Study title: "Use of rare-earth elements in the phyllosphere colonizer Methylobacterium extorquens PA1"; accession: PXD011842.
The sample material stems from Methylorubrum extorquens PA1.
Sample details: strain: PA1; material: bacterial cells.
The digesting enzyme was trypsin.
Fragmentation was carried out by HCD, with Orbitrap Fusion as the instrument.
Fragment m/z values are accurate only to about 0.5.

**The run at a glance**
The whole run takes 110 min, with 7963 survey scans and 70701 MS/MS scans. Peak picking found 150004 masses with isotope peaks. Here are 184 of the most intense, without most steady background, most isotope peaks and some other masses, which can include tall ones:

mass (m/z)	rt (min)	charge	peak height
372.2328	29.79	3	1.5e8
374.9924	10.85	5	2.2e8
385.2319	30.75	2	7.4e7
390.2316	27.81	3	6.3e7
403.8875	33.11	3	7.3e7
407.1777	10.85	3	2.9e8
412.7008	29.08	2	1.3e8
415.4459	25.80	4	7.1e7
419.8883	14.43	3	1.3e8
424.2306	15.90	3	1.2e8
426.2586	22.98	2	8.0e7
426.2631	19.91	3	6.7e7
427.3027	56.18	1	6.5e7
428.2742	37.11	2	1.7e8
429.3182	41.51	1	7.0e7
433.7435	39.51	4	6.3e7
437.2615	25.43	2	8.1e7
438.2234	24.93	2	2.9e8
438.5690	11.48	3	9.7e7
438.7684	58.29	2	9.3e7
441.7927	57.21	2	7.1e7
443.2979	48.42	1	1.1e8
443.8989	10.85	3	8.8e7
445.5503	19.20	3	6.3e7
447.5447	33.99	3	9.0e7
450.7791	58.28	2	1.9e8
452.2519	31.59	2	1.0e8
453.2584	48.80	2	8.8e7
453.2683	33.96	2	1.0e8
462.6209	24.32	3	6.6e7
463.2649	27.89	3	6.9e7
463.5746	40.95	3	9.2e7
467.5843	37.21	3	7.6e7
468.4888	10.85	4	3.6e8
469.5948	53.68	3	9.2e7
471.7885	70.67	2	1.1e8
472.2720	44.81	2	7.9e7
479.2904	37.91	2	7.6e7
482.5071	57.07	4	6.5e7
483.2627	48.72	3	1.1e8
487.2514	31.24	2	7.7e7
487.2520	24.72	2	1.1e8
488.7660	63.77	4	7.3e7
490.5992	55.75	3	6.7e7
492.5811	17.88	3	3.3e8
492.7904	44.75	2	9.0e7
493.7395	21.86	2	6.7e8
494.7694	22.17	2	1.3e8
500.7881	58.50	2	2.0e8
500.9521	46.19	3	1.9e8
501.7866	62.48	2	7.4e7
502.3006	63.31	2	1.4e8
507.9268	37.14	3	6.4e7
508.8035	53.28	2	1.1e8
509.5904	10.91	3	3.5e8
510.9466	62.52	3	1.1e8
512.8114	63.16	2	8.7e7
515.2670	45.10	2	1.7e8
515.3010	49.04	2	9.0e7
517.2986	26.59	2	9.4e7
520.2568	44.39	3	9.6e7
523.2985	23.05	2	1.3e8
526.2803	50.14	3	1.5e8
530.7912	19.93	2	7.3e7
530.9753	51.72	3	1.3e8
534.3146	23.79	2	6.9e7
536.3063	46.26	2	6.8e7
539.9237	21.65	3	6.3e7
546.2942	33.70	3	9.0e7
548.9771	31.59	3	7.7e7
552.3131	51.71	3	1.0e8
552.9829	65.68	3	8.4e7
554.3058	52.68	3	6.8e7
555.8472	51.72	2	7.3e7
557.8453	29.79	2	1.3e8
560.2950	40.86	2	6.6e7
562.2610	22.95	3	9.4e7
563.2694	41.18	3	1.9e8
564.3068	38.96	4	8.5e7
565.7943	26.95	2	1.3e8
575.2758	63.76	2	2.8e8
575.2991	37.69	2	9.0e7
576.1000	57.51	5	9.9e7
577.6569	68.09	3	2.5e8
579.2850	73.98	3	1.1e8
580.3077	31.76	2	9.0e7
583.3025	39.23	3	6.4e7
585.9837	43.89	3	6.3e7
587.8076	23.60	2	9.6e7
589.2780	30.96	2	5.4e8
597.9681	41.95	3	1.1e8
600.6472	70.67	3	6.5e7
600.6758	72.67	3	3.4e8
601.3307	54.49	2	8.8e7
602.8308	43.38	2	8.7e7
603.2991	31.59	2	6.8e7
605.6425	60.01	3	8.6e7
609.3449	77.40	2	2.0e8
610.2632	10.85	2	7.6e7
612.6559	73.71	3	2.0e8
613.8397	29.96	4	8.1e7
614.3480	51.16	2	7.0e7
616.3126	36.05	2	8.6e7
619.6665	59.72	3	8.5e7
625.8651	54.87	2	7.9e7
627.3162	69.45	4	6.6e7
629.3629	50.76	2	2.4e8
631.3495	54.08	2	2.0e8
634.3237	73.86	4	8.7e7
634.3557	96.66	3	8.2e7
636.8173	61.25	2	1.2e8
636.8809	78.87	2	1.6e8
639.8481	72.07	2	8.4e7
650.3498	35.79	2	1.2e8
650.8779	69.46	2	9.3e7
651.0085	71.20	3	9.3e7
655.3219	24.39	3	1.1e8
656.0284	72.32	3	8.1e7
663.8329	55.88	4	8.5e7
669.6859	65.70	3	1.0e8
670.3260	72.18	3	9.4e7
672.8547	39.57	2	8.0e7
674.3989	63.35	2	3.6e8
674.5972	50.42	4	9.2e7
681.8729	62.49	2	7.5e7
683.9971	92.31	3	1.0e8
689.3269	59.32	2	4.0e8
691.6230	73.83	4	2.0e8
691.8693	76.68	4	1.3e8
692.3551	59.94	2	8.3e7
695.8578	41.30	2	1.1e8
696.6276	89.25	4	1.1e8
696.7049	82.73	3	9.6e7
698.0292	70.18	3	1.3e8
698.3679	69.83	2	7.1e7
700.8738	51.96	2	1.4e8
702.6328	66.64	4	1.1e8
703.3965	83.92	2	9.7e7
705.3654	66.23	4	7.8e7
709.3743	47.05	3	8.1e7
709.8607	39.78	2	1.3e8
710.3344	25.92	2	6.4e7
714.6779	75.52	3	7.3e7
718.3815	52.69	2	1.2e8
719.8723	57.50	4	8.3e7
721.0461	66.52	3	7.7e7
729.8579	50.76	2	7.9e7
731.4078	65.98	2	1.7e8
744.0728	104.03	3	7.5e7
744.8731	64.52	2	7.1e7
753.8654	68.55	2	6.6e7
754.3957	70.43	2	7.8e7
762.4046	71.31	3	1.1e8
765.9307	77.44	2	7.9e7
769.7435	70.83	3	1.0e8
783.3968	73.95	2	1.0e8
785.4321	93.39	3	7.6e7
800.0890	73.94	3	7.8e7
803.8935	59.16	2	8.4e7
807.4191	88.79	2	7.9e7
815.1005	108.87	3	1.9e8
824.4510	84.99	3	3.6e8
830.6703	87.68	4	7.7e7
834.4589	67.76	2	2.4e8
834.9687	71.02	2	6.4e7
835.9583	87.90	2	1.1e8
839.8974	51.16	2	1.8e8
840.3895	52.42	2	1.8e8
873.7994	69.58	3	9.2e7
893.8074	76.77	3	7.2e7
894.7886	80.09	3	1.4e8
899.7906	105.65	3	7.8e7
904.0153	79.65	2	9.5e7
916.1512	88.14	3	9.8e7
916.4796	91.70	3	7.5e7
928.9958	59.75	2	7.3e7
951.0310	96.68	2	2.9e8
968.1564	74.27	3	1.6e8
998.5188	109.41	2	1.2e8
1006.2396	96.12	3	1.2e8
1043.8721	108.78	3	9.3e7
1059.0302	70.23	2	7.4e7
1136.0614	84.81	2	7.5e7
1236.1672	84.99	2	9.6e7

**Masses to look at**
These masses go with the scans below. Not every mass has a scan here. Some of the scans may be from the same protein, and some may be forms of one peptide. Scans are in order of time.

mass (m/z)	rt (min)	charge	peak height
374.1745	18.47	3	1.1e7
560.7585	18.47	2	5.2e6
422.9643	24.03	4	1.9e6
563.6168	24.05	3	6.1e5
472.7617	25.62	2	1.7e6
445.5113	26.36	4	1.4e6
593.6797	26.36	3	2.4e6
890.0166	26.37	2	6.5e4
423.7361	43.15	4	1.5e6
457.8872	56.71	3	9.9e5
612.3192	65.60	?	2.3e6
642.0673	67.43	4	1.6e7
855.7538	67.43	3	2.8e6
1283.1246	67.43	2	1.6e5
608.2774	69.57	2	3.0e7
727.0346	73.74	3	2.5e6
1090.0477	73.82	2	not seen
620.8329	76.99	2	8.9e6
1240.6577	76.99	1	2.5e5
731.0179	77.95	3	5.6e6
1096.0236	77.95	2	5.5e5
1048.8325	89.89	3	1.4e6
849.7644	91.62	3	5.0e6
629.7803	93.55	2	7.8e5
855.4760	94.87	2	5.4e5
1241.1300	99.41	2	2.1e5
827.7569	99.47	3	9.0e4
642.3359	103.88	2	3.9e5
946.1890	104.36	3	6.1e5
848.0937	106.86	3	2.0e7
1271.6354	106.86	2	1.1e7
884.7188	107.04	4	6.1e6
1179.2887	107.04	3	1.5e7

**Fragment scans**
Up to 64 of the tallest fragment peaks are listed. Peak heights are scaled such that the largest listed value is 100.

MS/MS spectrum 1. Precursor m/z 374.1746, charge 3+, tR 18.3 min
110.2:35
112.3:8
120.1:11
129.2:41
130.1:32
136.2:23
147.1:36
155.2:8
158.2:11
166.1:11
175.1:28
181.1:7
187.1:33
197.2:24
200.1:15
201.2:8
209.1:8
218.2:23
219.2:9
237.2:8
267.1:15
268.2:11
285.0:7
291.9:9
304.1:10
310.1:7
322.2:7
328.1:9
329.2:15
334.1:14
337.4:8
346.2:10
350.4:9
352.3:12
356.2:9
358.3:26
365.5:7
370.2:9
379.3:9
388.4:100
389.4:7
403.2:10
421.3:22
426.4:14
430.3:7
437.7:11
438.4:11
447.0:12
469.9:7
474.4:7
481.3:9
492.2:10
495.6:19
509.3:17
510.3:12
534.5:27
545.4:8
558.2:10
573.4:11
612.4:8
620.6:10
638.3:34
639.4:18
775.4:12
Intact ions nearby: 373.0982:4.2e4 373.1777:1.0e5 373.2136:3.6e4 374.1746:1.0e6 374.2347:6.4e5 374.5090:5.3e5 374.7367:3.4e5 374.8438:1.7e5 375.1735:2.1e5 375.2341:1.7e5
Fragment ions: 147.1 y1; 218.2 y2; 509.3 y4; 638.3 y5; 437.7 y7^2; 495.6 y8^2; 129.2 y1-H2O; 200.1 y2-H2O; 329.2 y3-NH3 or b3-NH3; 346.2 b3 or y3; 379.3 b6-H2O^2 or y6-H2O^2; 388.4 y6^2 or b6^2; 775.4 y6 or b6; 110.2 immonium H; 136.2 immonium Y; 639.4 y5 13C
Interpretation: MDVHEYQAK
Conf.: very strong
Other possibilities: n/a
Source protein: Succinate--CoA ligase [ADP-forming] subunit beta (mtkA, A0A1S1P402, Methylorubrum extorquens)

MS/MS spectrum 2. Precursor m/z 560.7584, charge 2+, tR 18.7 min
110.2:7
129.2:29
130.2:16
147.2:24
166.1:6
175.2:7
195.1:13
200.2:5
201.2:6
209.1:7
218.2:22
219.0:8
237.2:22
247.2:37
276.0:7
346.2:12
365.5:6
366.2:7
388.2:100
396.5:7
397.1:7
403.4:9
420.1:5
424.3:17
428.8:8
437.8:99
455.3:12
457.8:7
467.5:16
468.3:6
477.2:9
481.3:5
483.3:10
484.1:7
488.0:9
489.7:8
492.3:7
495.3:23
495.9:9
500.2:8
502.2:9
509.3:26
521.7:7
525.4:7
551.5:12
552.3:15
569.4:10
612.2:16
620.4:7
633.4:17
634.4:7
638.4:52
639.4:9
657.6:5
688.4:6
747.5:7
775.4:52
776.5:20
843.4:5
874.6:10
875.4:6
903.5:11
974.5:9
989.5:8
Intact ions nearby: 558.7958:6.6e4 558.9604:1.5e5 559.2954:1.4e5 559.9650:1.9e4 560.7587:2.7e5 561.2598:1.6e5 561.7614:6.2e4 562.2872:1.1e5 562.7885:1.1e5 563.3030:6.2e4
The same neutral mass as scan 1, at another charge and at about the same time. Recurring here: that scan's y1, y2, y4, y5, y7^2 and y8^2.
Fragment ions: 147.2 y1; 218.2 y2; 509.3 y4; 638.4 y5; 775.4 y6; 874.6 y7; 437.8 y7^2; 989.5 y8; 495.3 y8^2; 247.2 b2; 483.3 b4; 612.2 b5; 903.5 b7; 974.5 b8; 129.2 y1-H2O; 200.2 y2-H2O; 201.2 y2-NH3; 492.3 y4-NH3; 620.4 y5-H2O; 428.8 y7-H2O^2; 455.3 a4; 346.2 b3 or y3; 388.2 y6^2 or b6^2; 110.2 immonium H; 639.4 y5 13C; 776.5 y6 13C
Interpretation: MDVHEYQAK
Conf.: very strong
Other possibilities: n/a
Source protein: Succinate--CoA ligase [ADP-forming] subunit beta (mtkA, A0A1S1P402, Methylorubrum extorquens)

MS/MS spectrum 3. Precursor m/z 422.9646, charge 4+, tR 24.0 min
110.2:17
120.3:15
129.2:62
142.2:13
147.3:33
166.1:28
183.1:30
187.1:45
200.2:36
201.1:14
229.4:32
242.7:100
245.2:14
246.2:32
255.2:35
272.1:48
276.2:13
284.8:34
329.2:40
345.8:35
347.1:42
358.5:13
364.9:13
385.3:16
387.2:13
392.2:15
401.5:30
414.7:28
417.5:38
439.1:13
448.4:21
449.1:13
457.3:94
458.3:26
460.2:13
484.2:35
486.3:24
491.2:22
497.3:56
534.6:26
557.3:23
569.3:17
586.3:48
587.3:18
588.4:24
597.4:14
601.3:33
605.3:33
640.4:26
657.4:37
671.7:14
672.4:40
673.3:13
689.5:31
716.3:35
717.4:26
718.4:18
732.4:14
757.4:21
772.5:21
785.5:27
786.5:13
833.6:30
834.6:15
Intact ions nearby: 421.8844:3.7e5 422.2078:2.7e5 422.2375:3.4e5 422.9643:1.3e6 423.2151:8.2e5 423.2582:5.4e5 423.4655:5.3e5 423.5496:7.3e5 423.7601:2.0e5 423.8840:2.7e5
Fragment ions: 272.1 y2; 457.3 y4; 229.4 y4^2; 586.3 y5; 657.4 y6; 772.5 y7; 387.2 y7^2; 671.7 y12^2; 448.4 y12^3; 497.3 y13^3; 200.2 b2; 347.1 b3; 569.3 y5-NH3; 640.4 y6-NH3; 183.1 b2-NH3; 458.3 y4 13C; 587.3 y5 13C
Interpretation: AQFDRGEIDAEGKPR
Conf.: very strong
Other possibilities: n/a
Source protein: DnaJ domain-containing protein (KEC54_24030, A0A2N9AKA5, Methylorubrum extorquens)

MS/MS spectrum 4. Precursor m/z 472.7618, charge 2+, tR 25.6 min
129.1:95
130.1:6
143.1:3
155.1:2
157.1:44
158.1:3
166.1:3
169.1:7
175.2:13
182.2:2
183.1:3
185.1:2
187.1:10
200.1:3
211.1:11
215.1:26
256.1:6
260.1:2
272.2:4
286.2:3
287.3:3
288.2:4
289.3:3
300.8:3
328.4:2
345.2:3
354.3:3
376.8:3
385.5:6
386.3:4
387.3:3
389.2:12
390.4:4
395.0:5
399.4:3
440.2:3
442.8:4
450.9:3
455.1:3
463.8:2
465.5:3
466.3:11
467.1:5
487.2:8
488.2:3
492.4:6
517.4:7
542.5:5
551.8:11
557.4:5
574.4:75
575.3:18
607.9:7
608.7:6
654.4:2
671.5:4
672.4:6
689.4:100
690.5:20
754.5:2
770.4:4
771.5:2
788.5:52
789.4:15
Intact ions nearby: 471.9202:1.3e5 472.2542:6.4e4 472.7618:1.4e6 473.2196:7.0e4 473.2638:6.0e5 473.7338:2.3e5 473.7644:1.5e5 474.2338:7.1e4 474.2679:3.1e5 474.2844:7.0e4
Fragment ions: 175.2 y1; 288.2 y2; 389.2 y3; 517.4 y4; 574.4 y5; 689.4 y6; 788.5 y7; 157.1 b2; 557.4 y5-NH3; 671.5 y6-H2O; 672.4 y6-NH3; 129.1 a2; 575.3 y5 13C; 690.5 y6 13C; 789.4 y7 13C
Interpretation: GVVDGQTIR
Conf.: very strong
Other possibilities: n/a
Source protein: DnaJ domain-containing protein (KEC54_24030, A0A2N9AKA5, Methylorubrum extorquens)

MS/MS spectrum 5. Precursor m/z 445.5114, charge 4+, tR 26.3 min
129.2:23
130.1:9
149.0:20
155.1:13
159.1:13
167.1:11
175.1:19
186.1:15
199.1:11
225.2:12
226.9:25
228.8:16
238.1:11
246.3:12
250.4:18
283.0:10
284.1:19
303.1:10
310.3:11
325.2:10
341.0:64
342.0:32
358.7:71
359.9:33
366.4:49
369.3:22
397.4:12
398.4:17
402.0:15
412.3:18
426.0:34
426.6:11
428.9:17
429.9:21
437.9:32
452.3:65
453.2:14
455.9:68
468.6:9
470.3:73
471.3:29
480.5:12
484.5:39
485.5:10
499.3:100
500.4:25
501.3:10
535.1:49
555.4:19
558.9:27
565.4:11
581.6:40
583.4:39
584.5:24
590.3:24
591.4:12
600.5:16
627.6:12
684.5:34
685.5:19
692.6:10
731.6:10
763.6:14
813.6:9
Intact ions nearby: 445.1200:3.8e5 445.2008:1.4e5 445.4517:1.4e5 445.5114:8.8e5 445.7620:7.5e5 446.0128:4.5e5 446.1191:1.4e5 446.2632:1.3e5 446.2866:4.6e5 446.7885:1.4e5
Fragment ions: 175.1 y1; 303.1 y2; 499.3 y4; 684.5 y6; 813.6 y7; 455.9 y8^2; 484.5 y9^2; 535.1 y10^2; 369.3 b3; 470.3 b4; 583.4 b5; 452.3 b4-H2O; 565.4 b5-H2O; 129.2 a1; 555.4 a5; 453.2 b4-H2O 13C; 471.3 b4 13C; 500.4 y4 13C; 685.5 y6 13C
Interpretation: RLVTLQTGPEGKPVQR
Conf.: very strong
Other possibilities: n/a
Source protein: Succinate--CoA ligase [ADP-forming] subunit beta (mtkA, A0A1S1P402, Methylorubrum extorquens)

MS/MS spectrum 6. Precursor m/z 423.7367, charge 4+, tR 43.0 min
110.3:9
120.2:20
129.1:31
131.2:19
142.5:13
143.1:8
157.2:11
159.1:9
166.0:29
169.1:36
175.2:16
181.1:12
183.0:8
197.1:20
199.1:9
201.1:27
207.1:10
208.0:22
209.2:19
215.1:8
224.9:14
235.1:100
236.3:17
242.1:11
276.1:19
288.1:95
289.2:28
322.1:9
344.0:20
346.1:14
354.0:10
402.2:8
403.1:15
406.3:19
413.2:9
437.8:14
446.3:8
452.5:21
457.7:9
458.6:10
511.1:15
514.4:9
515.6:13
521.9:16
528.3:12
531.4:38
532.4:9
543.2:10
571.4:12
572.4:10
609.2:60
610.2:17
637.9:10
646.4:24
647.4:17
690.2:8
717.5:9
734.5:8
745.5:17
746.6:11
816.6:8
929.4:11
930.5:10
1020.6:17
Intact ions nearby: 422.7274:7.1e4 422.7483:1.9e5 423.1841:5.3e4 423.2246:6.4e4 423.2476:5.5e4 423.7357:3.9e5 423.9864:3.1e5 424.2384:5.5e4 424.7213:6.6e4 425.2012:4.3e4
Fragment ions: 175.2 y1; 288.1 y2; 531.4 y5; 646.4 y6; 745.5 y7; 1020.6 y9; 511.1 y9^2; 609.2 y11^2; 242.1 b2; 157.2 y1-H2O; 514.4 y5-NH3; 110.3 immonium H; 120.2 immonium F; 532.4 y5 13C
Interpretation: IQPHPVFKVDGADLR
Conf.: very strong
Other possibilities: n/a
Source protein: DnaJ domain-containing protein (KEC54_24030, A0A2N9AKA5, Methylorubrum extorquens)

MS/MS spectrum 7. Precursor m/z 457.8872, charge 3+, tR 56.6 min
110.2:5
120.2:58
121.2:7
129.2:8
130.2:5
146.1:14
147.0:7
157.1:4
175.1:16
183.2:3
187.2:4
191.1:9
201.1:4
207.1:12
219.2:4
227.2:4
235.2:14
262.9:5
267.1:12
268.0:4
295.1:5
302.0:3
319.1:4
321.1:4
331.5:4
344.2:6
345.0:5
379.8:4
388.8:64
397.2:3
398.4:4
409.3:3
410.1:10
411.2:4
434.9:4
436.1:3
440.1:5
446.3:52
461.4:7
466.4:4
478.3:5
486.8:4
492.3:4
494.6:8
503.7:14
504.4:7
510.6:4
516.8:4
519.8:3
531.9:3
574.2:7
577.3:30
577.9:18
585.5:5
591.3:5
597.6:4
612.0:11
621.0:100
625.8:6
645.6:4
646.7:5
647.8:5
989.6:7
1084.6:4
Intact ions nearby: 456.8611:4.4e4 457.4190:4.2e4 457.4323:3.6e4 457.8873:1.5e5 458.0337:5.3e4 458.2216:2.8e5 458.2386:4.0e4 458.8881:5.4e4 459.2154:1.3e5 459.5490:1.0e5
Fragment ions: 175.1 y1; 478.3 y3; 591.3 y4; 388.8 y6^2; 446.3 y7^2; 503.7 y8^2; 577.3 y9^2; 621.0 y10^2; 219.2 b2; 494.6 y8-H2O^2; 612.0 y10-H2O^2; 201.1 b2-H2O; 191.1 a2; 120.2 immonium F
Interpretation: MSFDDNALFRR
Conf.: very strong
Other possibilities: n/a
Source protein: Succinate--CoA ligase [ADP-forming] subunit beta (mtkA, A0A1S1P402, Methylorubrum extorquens)

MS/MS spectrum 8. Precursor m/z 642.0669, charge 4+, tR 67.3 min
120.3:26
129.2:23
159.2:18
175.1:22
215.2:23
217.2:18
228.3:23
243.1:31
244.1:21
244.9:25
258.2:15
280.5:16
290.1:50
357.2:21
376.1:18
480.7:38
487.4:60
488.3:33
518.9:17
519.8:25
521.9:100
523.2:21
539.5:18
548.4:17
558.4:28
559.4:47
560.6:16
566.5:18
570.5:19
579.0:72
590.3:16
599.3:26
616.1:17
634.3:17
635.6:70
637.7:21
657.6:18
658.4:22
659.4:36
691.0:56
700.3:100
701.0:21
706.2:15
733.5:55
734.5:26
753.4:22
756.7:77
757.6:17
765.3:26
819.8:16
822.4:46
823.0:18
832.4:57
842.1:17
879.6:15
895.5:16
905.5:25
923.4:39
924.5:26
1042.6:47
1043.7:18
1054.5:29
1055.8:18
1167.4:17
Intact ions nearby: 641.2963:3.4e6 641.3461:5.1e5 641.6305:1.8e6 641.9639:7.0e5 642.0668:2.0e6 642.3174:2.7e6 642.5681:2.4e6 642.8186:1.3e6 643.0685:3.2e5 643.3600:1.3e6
Fragment ions: 175.1 y1; 290.1 y2; 634.3 y5; 733.5 y6; 832.4 y7; 1042.6 y9; 521.9 y9^2; 579.0 y10^2; 635.6 y11^2; 700.3 y12^2; 756.7 y13^2; 548.4 y14^3; 765.3 b6; 822.4 b7; 923.4 b8; 1054.5 b9; 1167.4 b10; 357.2 b3-H2O; 637.7 precursor-H2O^4; 120.3 immonium F; 734.5 y6 13C; 924.5 b8 13C; 1043.7 y9 13C
Interpretation: AFRDC(cam)DGTMLEINPLVVTKDDR
Conf.: very strong
Other possibilities: n/a
Source protein: Succinate--CoA ligase [ADP-forming] subunit beta (mtkA, A0A1S1P402, Methylorubrum extorquens)

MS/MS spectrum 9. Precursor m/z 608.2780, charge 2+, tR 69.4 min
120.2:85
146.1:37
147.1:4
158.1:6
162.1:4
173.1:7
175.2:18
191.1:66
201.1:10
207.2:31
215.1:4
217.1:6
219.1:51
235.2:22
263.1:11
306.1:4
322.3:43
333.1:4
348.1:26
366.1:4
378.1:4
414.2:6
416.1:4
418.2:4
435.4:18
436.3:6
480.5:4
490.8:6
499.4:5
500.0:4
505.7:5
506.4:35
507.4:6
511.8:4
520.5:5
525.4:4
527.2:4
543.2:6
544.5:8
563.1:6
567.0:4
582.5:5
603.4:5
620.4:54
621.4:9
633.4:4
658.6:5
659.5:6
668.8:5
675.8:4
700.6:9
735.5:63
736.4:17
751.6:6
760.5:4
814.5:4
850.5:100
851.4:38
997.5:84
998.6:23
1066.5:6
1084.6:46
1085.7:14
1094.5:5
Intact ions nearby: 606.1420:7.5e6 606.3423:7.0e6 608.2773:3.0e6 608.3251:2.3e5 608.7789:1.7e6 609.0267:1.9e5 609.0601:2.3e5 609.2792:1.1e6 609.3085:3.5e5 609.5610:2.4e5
Against scan 7, this peptide measures about 156.10 Da lighter. Recurring here: that scan's b2 and y1. Moved by the same mass, divided by the ion's charge: scan 7's y3 to 322.3 (y2 here), y4 to 435.4 (y3 here), y9^2 to 499.4 (y8^2 here).
Fragment ions: 175.2 y1; 322.3 y2; 435.4 y3; 506.4 y4; 620.4 y5; 735.5 y6; 850.5 y7; 997.5 y8; 499.4 y8^2; 1084.6 y9; 219.1 b2; 366.1 b3; 158.1 y1-NH3; 603.4 y5-NH3; 1066.5 y9-H2O; 201.1 b2-H2O; 348.1 b3-H2O; 191.1 a2; 120.2 immonium F; 436.3 y3 13C; 507.4 y4 13C; 621.4 y5 13C; 736.4 y6 13C; 851.4 y7 13C; 998.6 y8 13C; 1085.7 y9 13C
Interpretation: MSFDDNALFR
Conf.: very strong
Other possibilities: n/a
Source protein: Succinate--CoA ligase [ADP-forming] subunit beta (mtkA, A0A1S1P402, Methylorubrum extorquens)

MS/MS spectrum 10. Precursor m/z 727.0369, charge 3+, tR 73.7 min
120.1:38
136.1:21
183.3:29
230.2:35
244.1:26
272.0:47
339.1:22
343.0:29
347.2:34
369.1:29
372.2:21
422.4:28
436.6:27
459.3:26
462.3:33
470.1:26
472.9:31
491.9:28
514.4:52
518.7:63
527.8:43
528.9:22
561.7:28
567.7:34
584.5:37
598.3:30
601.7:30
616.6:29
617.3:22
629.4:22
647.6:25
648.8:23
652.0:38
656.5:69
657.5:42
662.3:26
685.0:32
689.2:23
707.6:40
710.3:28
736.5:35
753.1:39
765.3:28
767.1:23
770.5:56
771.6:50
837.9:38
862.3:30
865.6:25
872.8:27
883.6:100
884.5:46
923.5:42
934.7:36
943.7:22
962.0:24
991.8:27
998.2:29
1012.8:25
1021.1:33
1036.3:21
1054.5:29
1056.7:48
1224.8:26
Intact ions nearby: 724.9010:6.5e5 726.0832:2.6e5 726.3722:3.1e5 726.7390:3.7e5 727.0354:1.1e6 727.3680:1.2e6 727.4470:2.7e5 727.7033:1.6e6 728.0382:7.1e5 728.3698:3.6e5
Relative to scan 8, this peptide measures about 386.15 Da lighter. The peaks in common include that scan's b6 and b9. Shifted by that mass: that scan's y6 to 347.2 (y3 here), y9 to 656.5 (y6 here).
Fragment ions: 347.2 y3; 656.5 y6; 770.5 y7; 883.6 y8; 765.3 b6; 1054.5 b9; 527.8 b9^2; 584.5 b10^2; 865.6 y8-H2O; 518.7 b9-H2O^2; 462.3 b8^2 or a4; 120.1 immonium F; 884.5 y8 13C
Interpretation: AFRDC(cam)DGTMLEINPLVVTK
Conf.: strong
Other possibilities: n/a
Source protein: Succinate--CoA ligase [ADP-forming] subunit beta (mtkA, A0A1S1P402, Methylorubrum extorquens)

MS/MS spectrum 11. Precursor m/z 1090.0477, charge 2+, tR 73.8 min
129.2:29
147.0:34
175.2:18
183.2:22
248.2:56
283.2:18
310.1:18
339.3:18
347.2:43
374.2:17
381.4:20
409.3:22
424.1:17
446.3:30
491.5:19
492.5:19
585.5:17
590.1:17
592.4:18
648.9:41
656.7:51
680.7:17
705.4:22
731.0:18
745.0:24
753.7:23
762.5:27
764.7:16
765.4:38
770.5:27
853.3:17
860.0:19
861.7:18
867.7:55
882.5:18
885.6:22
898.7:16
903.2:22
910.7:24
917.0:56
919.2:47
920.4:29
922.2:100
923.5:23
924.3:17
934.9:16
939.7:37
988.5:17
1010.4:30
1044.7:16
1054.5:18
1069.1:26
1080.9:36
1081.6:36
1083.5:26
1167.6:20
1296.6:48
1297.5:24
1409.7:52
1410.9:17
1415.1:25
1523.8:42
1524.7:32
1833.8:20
Same neutral mass as scan 10, at another charge and at about the same time. Recurring here: scan 10's b6, b9, y6 and y7.
Fragment ions: 147.0 y1; 248.2 y2; 446.3 y4; 656.7 y6; 770.5 y7; 1415.1 y13; 903.2 y16^2; 765.4 b6; 923.5 b8; 1054.5 b9; 1167.6 b10; 1296.6 b11; 648.9 b11^2; 1409.7 b12; 705.4 b12^2; 1523.8 b13; 762.5 b13^2; 867.7 b15^2; 917.0 b16^2; 129.2 y1-H2O; 347.2 y3 or a3; 1080.9 precursor-H2O^2; 1297.5 b11 13C; 1410.9 b12 13C; 1524.7 b13 13C
Interpretation: AFRDC(cam)DGTMLEINPLVVTK
Conf.: very strong
Other possibilities: n/a
Source protein: Succinate--CoA ligase [ADP-forming] subunit beta (mtkA, A0A1S1P402, Methylorubrum extorquens)

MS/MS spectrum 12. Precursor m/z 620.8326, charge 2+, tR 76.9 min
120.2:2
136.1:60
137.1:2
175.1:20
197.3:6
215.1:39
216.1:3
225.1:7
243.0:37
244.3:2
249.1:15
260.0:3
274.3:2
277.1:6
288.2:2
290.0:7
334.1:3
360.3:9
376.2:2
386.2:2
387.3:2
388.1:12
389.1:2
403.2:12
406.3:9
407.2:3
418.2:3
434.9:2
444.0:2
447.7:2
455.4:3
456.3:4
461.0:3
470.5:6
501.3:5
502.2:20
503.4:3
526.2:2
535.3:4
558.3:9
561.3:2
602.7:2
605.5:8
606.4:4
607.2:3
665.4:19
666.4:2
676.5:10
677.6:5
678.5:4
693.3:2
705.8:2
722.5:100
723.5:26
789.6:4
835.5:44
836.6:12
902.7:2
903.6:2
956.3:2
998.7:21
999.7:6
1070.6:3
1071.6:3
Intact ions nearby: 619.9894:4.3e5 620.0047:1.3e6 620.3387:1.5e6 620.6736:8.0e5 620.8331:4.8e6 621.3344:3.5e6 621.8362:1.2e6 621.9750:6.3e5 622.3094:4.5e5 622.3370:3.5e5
Fragment ions: 175.1 y1; 290.0 y2; 403.2 y3; 502.2 y4; 665.4 y5; 722.5 y6; 835.5 y7; 998.7 y8; 243.0 b2; 406.3 b3; 386.2 y3-NH3; 225.1 b2-H2O; 388.1 b3-H2O; 501.3 b4-H2O; 558.3 b5-H2O; 215.1 a2; 136.1 immonium Y; 389.1 b3-H2O 13C; 407.2 b3 13C; 503.4 y4 13C; 666.4 y5 13C; 723.5 y6 13C; 836.6 y7 13C; 999.7 y8 13C
Interpretation: ELYLGYVLDR
Conf.: very strong
Other possibilities: n/a
Source protein: Succinate--CoA ligase [ADP-forming] subunit beta (mtkA, A0A1S1P402, Methylorubrum extorquens)

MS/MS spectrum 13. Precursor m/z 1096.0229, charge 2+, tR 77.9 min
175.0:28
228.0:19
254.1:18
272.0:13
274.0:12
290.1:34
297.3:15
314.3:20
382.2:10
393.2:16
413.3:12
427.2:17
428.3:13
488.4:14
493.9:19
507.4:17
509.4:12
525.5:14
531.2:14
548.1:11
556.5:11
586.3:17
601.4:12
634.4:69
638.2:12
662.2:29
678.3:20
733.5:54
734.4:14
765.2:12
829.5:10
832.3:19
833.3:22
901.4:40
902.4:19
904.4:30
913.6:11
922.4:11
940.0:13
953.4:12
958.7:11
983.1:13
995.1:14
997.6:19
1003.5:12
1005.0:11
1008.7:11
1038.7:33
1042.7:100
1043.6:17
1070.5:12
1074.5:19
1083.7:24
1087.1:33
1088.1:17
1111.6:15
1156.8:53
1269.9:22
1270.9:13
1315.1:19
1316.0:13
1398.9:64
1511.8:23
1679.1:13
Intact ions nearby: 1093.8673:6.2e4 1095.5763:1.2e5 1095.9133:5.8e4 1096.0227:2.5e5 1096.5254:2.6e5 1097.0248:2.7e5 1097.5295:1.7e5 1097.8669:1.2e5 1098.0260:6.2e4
Against scan 8, this peptide measures about 374.21 Da lighter. Shared peaks include scan 8's y1, y2, y5, y6, y7 and y9.
Fragment ions: 175.0 y1; 290.1 y2; 634.4 y5; 733.5 y6; 832.3 y7; 1042.7 y9; 1156.8 y10; 1269.9 y11; 1398.9 y12; 1511.8 y13; 901.4 y16^2; 958.7 y17^2; 1038.7 y18^2; 922.4 b8; 531.2 b5-H2O; 662.2 b6-H2O; 904.4 b8-H2O; 765.2 a7; 1087.1 precursor-H2O^2; 734.4 y6 13C; 1043.6 y9 13C; 1270.9 y11 13C
Interpretation: DC(cam)DGTMLEINPLVVTKDDR
Conf.: very strong
Other possibilities: n/a
Source protein: Succinate--CoA ligase [ADP-forming] subunit beta (mtkA, A0A1S1P402, Methylorubrum extorquens)

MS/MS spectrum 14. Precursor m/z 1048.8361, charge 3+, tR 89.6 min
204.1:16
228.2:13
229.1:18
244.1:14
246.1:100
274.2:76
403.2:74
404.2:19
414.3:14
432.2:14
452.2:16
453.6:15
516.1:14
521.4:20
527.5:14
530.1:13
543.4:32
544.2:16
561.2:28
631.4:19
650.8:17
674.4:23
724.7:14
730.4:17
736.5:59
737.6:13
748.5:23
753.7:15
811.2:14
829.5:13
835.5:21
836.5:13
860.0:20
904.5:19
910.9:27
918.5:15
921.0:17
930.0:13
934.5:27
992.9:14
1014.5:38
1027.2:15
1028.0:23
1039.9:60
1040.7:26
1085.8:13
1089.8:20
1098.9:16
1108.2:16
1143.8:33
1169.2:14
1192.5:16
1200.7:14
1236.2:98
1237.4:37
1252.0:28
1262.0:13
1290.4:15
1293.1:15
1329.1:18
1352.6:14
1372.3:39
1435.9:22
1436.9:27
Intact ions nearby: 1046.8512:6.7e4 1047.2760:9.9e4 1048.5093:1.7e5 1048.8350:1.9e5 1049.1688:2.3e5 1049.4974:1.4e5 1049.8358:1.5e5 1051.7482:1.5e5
Fragment ions: -
Interpretation: unassigned

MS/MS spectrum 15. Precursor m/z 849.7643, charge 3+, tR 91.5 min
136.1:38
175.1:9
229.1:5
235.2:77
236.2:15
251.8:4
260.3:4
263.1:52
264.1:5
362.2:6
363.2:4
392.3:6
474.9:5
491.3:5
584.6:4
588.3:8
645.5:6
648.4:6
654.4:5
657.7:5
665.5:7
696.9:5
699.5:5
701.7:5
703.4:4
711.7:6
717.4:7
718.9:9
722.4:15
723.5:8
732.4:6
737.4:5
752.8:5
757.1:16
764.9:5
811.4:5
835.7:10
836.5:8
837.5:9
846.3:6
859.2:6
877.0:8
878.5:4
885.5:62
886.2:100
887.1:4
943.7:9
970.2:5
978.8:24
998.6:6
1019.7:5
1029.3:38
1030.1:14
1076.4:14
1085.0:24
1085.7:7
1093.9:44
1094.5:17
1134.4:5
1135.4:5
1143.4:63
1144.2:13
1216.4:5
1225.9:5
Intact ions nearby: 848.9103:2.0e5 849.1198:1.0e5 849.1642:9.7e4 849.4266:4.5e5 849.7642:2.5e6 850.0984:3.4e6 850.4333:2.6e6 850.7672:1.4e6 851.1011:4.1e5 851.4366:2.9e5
Against scan 12, this peptide measures about 1306.62 Da heavier. Recurring here: scan 12's y1, y5, y6, y7 and y8.
Fragment ions: 175.1 y1; 251.8 y4^2; 665.5 y5; 722.4 y6; 835.7 y7; 998.6 y8; 885.5 y14^2; 978.8 y16^2; 1029.3 y17^2; 1093.9 y18^2; 1143.4 y19^2; 263.1 b2; 362.2 b3; 491.3 b4; 654.4 b11^2; 718.9 b12^2; 648.4 y5-NH3; 1094.5 y9-NH3; 235.2 a2; 1085.0 y18-H2O^2 or y18-NH3^2; 136.1 immonium Y; 723.5 y6 13C
Interpretation: VYVETADPFERELYLGYVLDR
Conf.: very strong
Other possibilities: n/a
Source protein: Succinate--CoA ligase [ADP-forming] subunit beta (mtkA, A0A1S1P402, Methylorubrum extorquens)

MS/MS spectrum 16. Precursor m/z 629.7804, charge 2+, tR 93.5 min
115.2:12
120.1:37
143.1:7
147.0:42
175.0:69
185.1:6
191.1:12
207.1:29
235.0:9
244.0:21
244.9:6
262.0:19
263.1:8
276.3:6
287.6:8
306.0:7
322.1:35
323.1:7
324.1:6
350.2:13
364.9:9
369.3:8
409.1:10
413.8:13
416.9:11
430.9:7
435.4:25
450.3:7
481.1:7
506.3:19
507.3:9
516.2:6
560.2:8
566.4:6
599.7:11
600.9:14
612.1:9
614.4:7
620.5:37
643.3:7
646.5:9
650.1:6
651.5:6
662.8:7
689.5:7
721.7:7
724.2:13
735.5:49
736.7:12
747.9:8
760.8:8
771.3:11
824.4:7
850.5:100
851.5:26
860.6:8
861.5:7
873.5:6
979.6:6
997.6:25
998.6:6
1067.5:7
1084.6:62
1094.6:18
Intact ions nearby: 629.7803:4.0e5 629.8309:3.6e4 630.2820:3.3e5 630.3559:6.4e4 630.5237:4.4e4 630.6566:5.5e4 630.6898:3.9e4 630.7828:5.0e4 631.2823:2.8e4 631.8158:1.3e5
Against scan 9, the neutral mass is about 43.00 Da heavier. The peaks in common include scan 9's y2, y3, y5, y6, y7, y8 and y9. Moved by the same mass: scan 9's b2 to 262.0, b3 to 409.1.
Fragment ions: 322.1 y2; 435.4 y3; 620.5 y5; 735.5 y6; 850.5 y7; 997.6 y8; 1084.6 y9; 262.0 b2; 409.1 b3; 824.4 b7; 416.9 y7-H2O^2; 979.6 y8-H2O; 244.0 b2-H2O; 147.0 a1; 175.0 b1 or y1; 506.3 y4 or b4-H2O; 120.1 immonium F; 736.7 y6 13C; 851.5 y7 13C; 998.6 y8 13C
Interpretation: (carb)-MSFDDNALFR
Conf.: strong
Other possibilities: n/a
Source protein: Succinate--CoA ligase [ADP-forming] subunit beta (mtkA, A0A1S1P402, Methylorubrum extorquens)

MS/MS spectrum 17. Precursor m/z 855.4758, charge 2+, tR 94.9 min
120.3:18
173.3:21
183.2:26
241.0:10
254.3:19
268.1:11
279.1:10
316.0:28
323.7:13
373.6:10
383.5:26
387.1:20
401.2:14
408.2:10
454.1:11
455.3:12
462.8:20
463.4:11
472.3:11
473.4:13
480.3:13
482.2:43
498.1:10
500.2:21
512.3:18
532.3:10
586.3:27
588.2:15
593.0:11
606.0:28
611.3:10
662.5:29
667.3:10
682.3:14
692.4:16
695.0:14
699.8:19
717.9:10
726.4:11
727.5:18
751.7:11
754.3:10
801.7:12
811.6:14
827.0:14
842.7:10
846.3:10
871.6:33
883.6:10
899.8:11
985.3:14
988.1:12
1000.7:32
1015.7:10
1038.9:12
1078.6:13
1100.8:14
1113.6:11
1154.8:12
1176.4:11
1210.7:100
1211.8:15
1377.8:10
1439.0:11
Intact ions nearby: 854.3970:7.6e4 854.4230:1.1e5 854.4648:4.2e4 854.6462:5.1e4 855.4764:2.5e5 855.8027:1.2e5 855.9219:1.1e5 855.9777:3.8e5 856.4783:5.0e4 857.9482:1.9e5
Fragment ions: 473.4 y5; 586.3 y6; 871.6 y9; 1000.7 y10; 1113.6 y11; 1210.7 y12; 606.0 y12^2; 662.5 y13^2; 1439.0 y14; 173.3 b2; 387.1 b4; 500.2 b5; 455.3 y5-H2O; 254.3 b3-H2O; 482.2 b5-H2O; 692.4 b7-H2O; 472.3 a5; 682.3 a7; 1211.8 y12 13C
Interpretation: ATVDLPLEDAVLGGALR
Conf.: very strong
Other possibilities: n/a
Source protein: DnaJ domain-containing protein (KEC54_24030, A0A2N9AKA5, Methylorubrum extorquens)

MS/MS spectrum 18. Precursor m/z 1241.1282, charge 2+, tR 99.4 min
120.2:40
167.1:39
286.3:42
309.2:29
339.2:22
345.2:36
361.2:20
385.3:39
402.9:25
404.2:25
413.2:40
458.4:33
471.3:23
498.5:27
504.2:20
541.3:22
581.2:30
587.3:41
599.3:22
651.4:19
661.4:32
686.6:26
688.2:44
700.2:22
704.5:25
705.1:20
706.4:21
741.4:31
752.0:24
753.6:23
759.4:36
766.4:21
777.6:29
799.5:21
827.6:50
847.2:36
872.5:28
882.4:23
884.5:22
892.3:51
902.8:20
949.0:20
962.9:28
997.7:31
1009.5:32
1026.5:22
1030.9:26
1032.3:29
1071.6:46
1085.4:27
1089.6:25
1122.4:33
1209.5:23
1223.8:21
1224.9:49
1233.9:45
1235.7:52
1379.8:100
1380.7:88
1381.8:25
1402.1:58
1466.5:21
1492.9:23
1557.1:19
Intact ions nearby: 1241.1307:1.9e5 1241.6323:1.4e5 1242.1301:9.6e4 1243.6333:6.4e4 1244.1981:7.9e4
Fragment ions: 1009.5 y9; 1379.8 y13; 1492.9 y14; 286.3 b3; 504.2 b5; 706.4 b7; 777.6 b8; 587.3 b6-H2O; 759.4 b8-H2O; 872.5 b9-H2O; 120.2 immonium F; 1380.7 y13 13C
Interpretation: GDLFATTAIVLPASDDAALTEYAR
Conf.: strong
Other possibilities: n/a
Source protein: DnaJ domain-containing protein (KEC54_24030, A0A2N9AKA5, Methylorubrum extorquens)

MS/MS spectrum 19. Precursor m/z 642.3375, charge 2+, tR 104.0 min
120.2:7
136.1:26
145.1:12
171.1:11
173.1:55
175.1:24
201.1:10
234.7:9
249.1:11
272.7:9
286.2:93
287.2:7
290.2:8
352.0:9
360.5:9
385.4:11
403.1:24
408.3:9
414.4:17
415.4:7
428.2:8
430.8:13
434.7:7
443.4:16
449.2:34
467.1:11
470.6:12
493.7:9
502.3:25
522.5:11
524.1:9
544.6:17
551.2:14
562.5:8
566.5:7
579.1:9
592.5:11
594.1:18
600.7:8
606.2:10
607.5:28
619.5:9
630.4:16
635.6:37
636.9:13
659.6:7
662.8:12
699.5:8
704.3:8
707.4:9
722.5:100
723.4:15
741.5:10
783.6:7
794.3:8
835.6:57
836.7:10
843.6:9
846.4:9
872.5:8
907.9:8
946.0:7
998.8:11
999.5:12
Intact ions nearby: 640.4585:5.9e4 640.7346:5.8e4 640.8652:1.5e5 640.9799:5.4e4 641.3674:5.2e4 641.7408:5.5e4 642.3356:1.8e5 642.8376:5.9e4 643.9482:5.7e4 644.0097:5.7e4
Against scan 12, this peptide measures about 43.01 Da heavier. Recurring here: that scan's y1, y2, y3, y4, y6 and y7. Shifted by that mass: that scan's b2 to 286.2, b3 to 449.2.
Fragment ions: 175.1 y1; 290.2 y2; 403.1 y3; 502.3 y4; 722.5 y6; 835.6 y7; 173.1 b1; 286.2 b2; 449.2 b3; 562.5 b4; 619.5 b5; 145.1 a1; 136.1 immonium Y; 723.4 y6 13C; 836.7 y7 13C
Interpretation: (carb)-ELYLGYVLDR
Conf.: strong
Other possibilities: n/a
Source protein: Succinate--CoA ligase [ADP-forming] subunit beta (mtkA, A0A1S1P402, Methylorubrum extorquens)

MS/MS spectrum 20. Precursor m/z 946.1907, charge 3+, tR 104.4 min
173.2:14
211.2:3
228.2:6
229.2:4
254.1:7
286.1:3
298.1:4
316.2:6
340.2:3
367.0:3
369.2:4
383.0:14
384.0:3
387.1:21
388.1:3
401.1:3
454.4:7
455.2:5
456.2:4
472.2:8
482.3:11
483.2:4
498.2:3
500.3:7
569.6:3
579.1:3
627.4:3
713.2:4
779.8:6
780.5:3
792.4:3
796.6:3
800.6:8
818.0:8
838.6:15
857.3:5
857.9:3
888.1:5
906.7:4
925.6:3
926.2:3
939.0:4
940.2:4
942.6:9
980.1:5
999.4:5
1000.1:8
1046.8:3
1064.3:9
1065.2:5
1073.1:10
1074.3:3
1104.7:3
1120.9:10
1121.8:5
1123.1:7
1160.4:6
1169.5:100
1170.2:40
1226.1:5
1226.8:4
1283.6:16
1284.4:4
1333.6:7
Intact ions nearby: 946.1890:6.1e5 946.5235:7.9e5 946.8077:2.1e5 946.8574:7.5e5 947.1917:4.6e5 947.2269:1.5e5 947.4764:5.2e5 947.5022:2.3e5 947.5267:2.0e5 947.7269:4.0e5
Relative to scan 17, this peptide measures about 1126.61 Da heavier. The peaks in common include scan 17's b2, b4 and b5. Shifted by that mass, divided by the ion's charge: scan 17's y12^2 to 1169.5 (y23^2 here).
Fragment ions: 800.6 y16^2; 857.3 y17^2; 906.7 y18^2; 1064.3 y21^2; 1120.9 y22^2; 1169.5 y23^2; 173.2 b2; 387.1 b4; 500.3 b5; 369.2 b4-H2O; 482.3 b5-H2O; 472.2 a5; 1283.6 y12-H2O or y25^2; 388.1 b4 13C; 483.2 b5-H2O 13C
Interpretation: ATVDLPLEDAVLGGALRVPTLTGAVEMK
Conf.: strong
Other possibilities: n/a
Source protein: DnaJ domain-containing protein (KEC54_24030, A0A2N9AKA5, Methylorubrum extorquens)

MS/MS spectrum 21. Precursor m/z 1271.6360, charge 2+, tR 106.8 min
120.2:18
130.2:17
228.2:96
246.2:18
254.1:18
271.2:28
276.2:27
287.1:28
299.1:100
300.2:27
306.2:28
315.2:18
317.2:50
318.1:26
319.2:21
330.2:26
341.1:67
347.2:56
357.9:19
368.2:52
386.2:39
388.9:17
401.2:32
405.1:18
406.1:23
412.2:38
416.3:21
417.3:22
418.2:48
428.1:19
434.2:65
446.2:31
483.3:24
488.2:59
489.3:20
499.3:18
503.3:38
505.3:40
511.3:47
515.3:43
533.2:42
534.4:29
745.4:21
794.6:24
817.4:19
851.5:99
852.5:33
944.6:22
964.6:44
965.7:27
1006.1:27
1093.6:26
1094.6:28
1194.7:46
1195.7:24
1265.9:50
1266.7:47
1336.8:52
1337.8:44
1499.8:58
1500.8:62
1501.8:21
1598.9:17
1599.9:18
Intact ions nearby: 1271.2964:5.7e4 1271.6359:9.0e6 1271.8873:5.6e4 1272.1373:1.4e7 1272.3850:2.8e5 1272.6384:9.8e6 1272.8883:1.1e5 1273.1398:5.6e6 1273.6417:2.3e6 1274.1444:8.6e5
Fragment ions: 246.2 y2; 317.2 y3; 503.3 y4; 794.6 y7; 851.5 y8; 964.6 y9; 1093.6 y10; 1194.7 y11; 1265.9 y12; 1336.8 y13; 1499.8 y14; 1598.9 y15; 228.2 b3; 299.1 b4; 446.2 b5; 533.2 b6; 745.4 b8; 944.6 b10; 130.2 y1-NH3; 515.3 b6-H2O; 271.2 a4; 505.3 a6; 120.2 immonium F; 852.5 y8 13C; 965.7 y9 13C; 1195.7 y11 13C; 1266.7 y12 13C; 1337.8 y13 13C; 1500.8 y14 13C; 1599.9 y15 13C
Interpretation: GAVAFSPDQAVYAATELGGSFWAVK
Conf.: very strong
Other possibilities: n/a
Source protein: Succinate--CoA ligase [ADP-forming] subunit beta (mtkA, A0A1S1P402, Methylorubrum extorquens)

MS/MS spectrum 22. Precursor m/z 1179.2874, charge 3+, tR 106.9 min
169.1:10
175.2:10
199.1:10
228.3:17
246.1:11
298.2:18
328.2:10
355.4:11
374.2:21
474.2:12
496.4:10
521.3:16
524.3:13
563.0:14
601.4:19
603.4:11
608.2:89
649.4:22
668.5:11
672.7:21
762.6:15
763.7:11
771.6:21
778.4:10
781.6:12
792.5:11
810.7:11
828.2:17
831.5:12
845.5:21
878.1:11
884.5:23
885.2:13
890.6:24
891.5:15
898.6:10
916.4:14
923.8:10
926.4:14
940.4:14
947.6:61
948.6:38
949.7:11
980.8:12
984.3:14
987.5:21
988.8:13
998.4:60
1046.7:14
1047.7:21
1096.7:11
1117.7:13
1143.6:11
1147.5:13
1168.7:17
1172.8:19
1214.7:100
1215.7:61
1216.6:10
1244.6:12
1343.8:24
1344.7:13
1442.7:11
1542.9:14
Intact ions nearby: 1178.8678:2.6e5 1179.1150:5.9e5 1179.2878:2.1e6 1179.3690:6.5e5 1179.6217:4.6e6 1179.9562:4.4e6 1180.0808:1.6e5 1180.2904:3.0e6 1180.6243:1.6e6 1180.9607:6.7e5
Fragment ions: 175.2 y1; 374.2 y3; 521.3 y4; 649.4 y5; 890.6 y7; 947.6 y8; 1046.7 y9; 1117.7 y10; 1214.7 y11; 608.2 y11^2; 1343.8 y12; 672.7 y12^2; 885.2 y16^2; 474.2 b5; 603.4 b6; 845.5 b8; 916.4 b9; 987.5 b10; 1244.6 b12; 828.2 b16^2; 884.5 b17^2; 1047.7 b20^2; 246.1 b3 or y2; 771.6 b15^2 or y14^2; 998.4 y18^2 or b19^2; 1442.7 a14 or y13; 891.5 y7 13C; 1215.7 y11 13C; 1344.7 y12 13C
Interpretation: GGMDIEEIAAKEPEALIQVVVEPAVGLQQFQAR
Conf.: very strong
Other possibilities: n/a
Source protein: Succinate--CoA ligase [ADP-forming] subunit beta (mtkA, A0A1S1P402, Methylorubrum extorquens)

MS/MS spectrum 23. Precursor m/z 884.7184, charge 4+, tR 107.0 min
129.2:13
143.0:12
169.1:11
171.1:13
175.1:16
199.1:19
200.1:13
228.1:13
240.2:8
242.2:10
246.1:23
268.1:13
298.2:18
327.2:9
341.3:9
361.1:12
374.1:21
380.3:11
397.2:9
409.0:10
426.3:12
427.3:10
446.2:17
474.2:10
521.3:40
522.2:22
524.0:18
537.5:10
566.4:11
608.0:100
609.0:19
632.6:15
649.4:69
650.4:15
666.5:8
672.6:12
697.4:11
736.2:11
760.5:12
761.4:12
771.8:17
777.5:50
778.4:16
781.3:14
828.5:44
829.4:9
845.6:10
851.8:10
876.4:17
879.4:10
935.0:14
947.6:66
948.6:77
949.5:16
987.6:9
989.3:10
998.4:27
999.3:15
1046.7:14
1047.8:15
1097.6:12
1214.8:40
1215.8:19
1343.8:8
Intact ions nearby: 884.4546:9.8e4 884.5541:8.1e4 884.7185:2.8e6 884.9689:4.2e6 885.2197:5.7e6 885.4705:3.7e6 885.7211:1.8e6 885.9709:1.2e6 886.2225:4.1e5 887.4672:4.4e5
The same neutral mass as scan 22, at another charge and at about the same time. Shared peaks include scan 22's y4, y5, y8, y9, y11, y11^2, y12 and y12^2.
Fragment ions: 175.1 y1; 374.1 y3; 521.3 y4; 649.4 y5; 777.5 y6; 947.6 y8; 1046.7 y9; 524.0 y9^2; 1214.8 y11; 608.0 y11^2; 1343.8 y12; 672.6 y12^2; 361.1 b4; 474.2 b5; 845.6 b8; 987.6 b10; 736.2 b14^2; 948.6 b18^2; 1047.8 b20^2; 228.1 b3-H2O or y2-H2O; 246.1 y2 or b3; 446.2 a5 or y7^2; 989.3 b19-H2O^2 or y18-H2O^2; 998.4 y18^2 or b19^2; 650.4 y5 13C; 778.4 y6 13C; 1215.8 y11 13C
Interpretation: GGMDIEEIAAKEPEALIQVVVEPAVGLQQFQAR
Conf.: very strong
Other possibilities: n/a
Source protein: Succinate--CoA ligase [ADP-forming] subunit beta (mtkA, A0A1S1P402, Methylorubrum extorquens)

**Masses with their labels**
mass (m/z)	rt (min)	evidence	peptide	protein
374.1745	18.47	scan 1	MDVHEYQAK	mtkA
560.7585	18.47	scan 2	MDVHEYQAK	mtkA
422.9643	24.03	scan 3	AQFDRGEIDAEGKPR	DnaJ domain-containing protein (A0A2N9AKA5)
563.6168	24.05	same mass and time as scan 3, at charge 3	AQFDRGEIDAEGKPR	DnaJ domain-containing protein (A0A2N9AKA5)
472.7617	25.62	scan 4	GVVDGQTIR	DnaJ domain-containing protein (A0A2N9AKA5)
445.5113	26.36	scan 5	RLVTLQTGPEGKPVQR	mtkA
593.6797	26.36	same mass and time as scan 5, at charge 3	RLVTLQTGPEGKPVQR	mtkA
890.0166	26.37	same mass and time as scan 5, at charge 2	RLVTLQTGPEGKPVQR	mtkA
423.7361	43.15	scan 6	IQPHPVFKVDGADLR	DnaJ domain-containing protein (A0A2N9AKA5)
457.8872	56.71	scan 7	MSFDDNALFRR	mtkA
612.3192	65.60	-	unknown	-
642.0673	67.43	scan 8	AFRDC(cam)DGTMLEINPLVVTKDDR	mtkA
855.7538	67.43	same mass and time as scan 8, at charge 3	AFRDC(cam)DGTMLEINPLVVTKDDR	mtkA
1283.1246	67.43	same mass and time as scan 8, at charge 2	AFRDC(cam)DGTMLEINPLVVTKDDR	mtkA
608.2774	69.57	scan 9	MSFDDNALFR	mtkA
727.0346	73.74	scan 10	AFRDC(cam)DGTMLEINPLVVTK	mtkA
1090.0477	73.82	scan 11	AFRDC(cam)DGTMLEINPLVVTK	mtkA
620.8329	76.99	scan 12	ELYLGYVLDR	mtkA
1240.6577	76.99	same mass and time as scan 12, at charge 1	ELYLGYVLDR	mtkA
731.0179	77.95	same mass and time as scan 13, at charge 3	DC(cam)DGTMLEINPLVVTKDDR	mtkA
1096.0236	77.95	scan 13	DC(cam)DGTMLEINPLVVTKDDR	mtkA
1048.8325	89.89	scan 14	unknown	-
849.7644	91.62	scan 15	VYVETADPFERELYLGYVLDR	mtkA
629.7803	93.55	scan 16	(carb)-MSFDDNALFR	mtkA
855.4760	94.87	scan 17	ATVDLPLEDAVLGGALR	DnaJ domain-containing protein (A0A2N9AKA5)
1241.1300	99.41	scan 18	GDLFATTAIVLPASDDAALTEYAR	DnaJ domain-containing protein (A0A2N9AKA5)
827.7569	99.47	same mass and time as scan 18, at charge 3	GDLFATTAIVLPASDDAALTEYAR	DnaJ domain-containing protein (A0A2N9AKA5)
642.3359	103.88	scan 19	(carb)-ELYLGYVLDR	mtkA
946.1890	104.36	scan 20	ATVDLPLEDAVLGGALRVPTLTGAVEMK	DnaJ domain-containing protein (A0A2N9AKA5)
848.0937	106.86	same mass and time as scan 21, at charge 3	GAVAFSPDQAVYAATELGGSFWAVK	mtkA
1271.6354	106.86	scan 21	GAVAFSPDQAVYAATELGGSFWAVK	mtkA
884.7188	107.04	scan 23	GGMDIEEIAAKEPEALIQVVVEPAVGLQQFQAR	mtkA
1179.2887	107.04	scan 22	GGMDIEEIAAKEPEALIQVVVEPAVGLQQFQAR	mtkA

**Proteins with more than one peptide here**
- Scans 1, 2, 5, 7, 8, 9, 10, 11, 12, 13, 15, 16, 19, 21, 22 and 23: 11 peptides of Succinate--CoA ligase [ADP-forming] subunit beta (mtkA, A0A1S1P402, Methylorubrum extorquens). These scans cover residues 1-9, 22-46, 80-116, 129-161, 187-208 and 216-226 of its 390 residues.
- Scans 3, 4, 6, 17, 18 and 20: 6 peptides of DnaJ domain-containing protein (KEC54_24030, A0A2N9AKA5, Methylorubrum extorquens). These scans cover residues 61-75, 182-190, 213-255 and 281-304 of its 314 residues.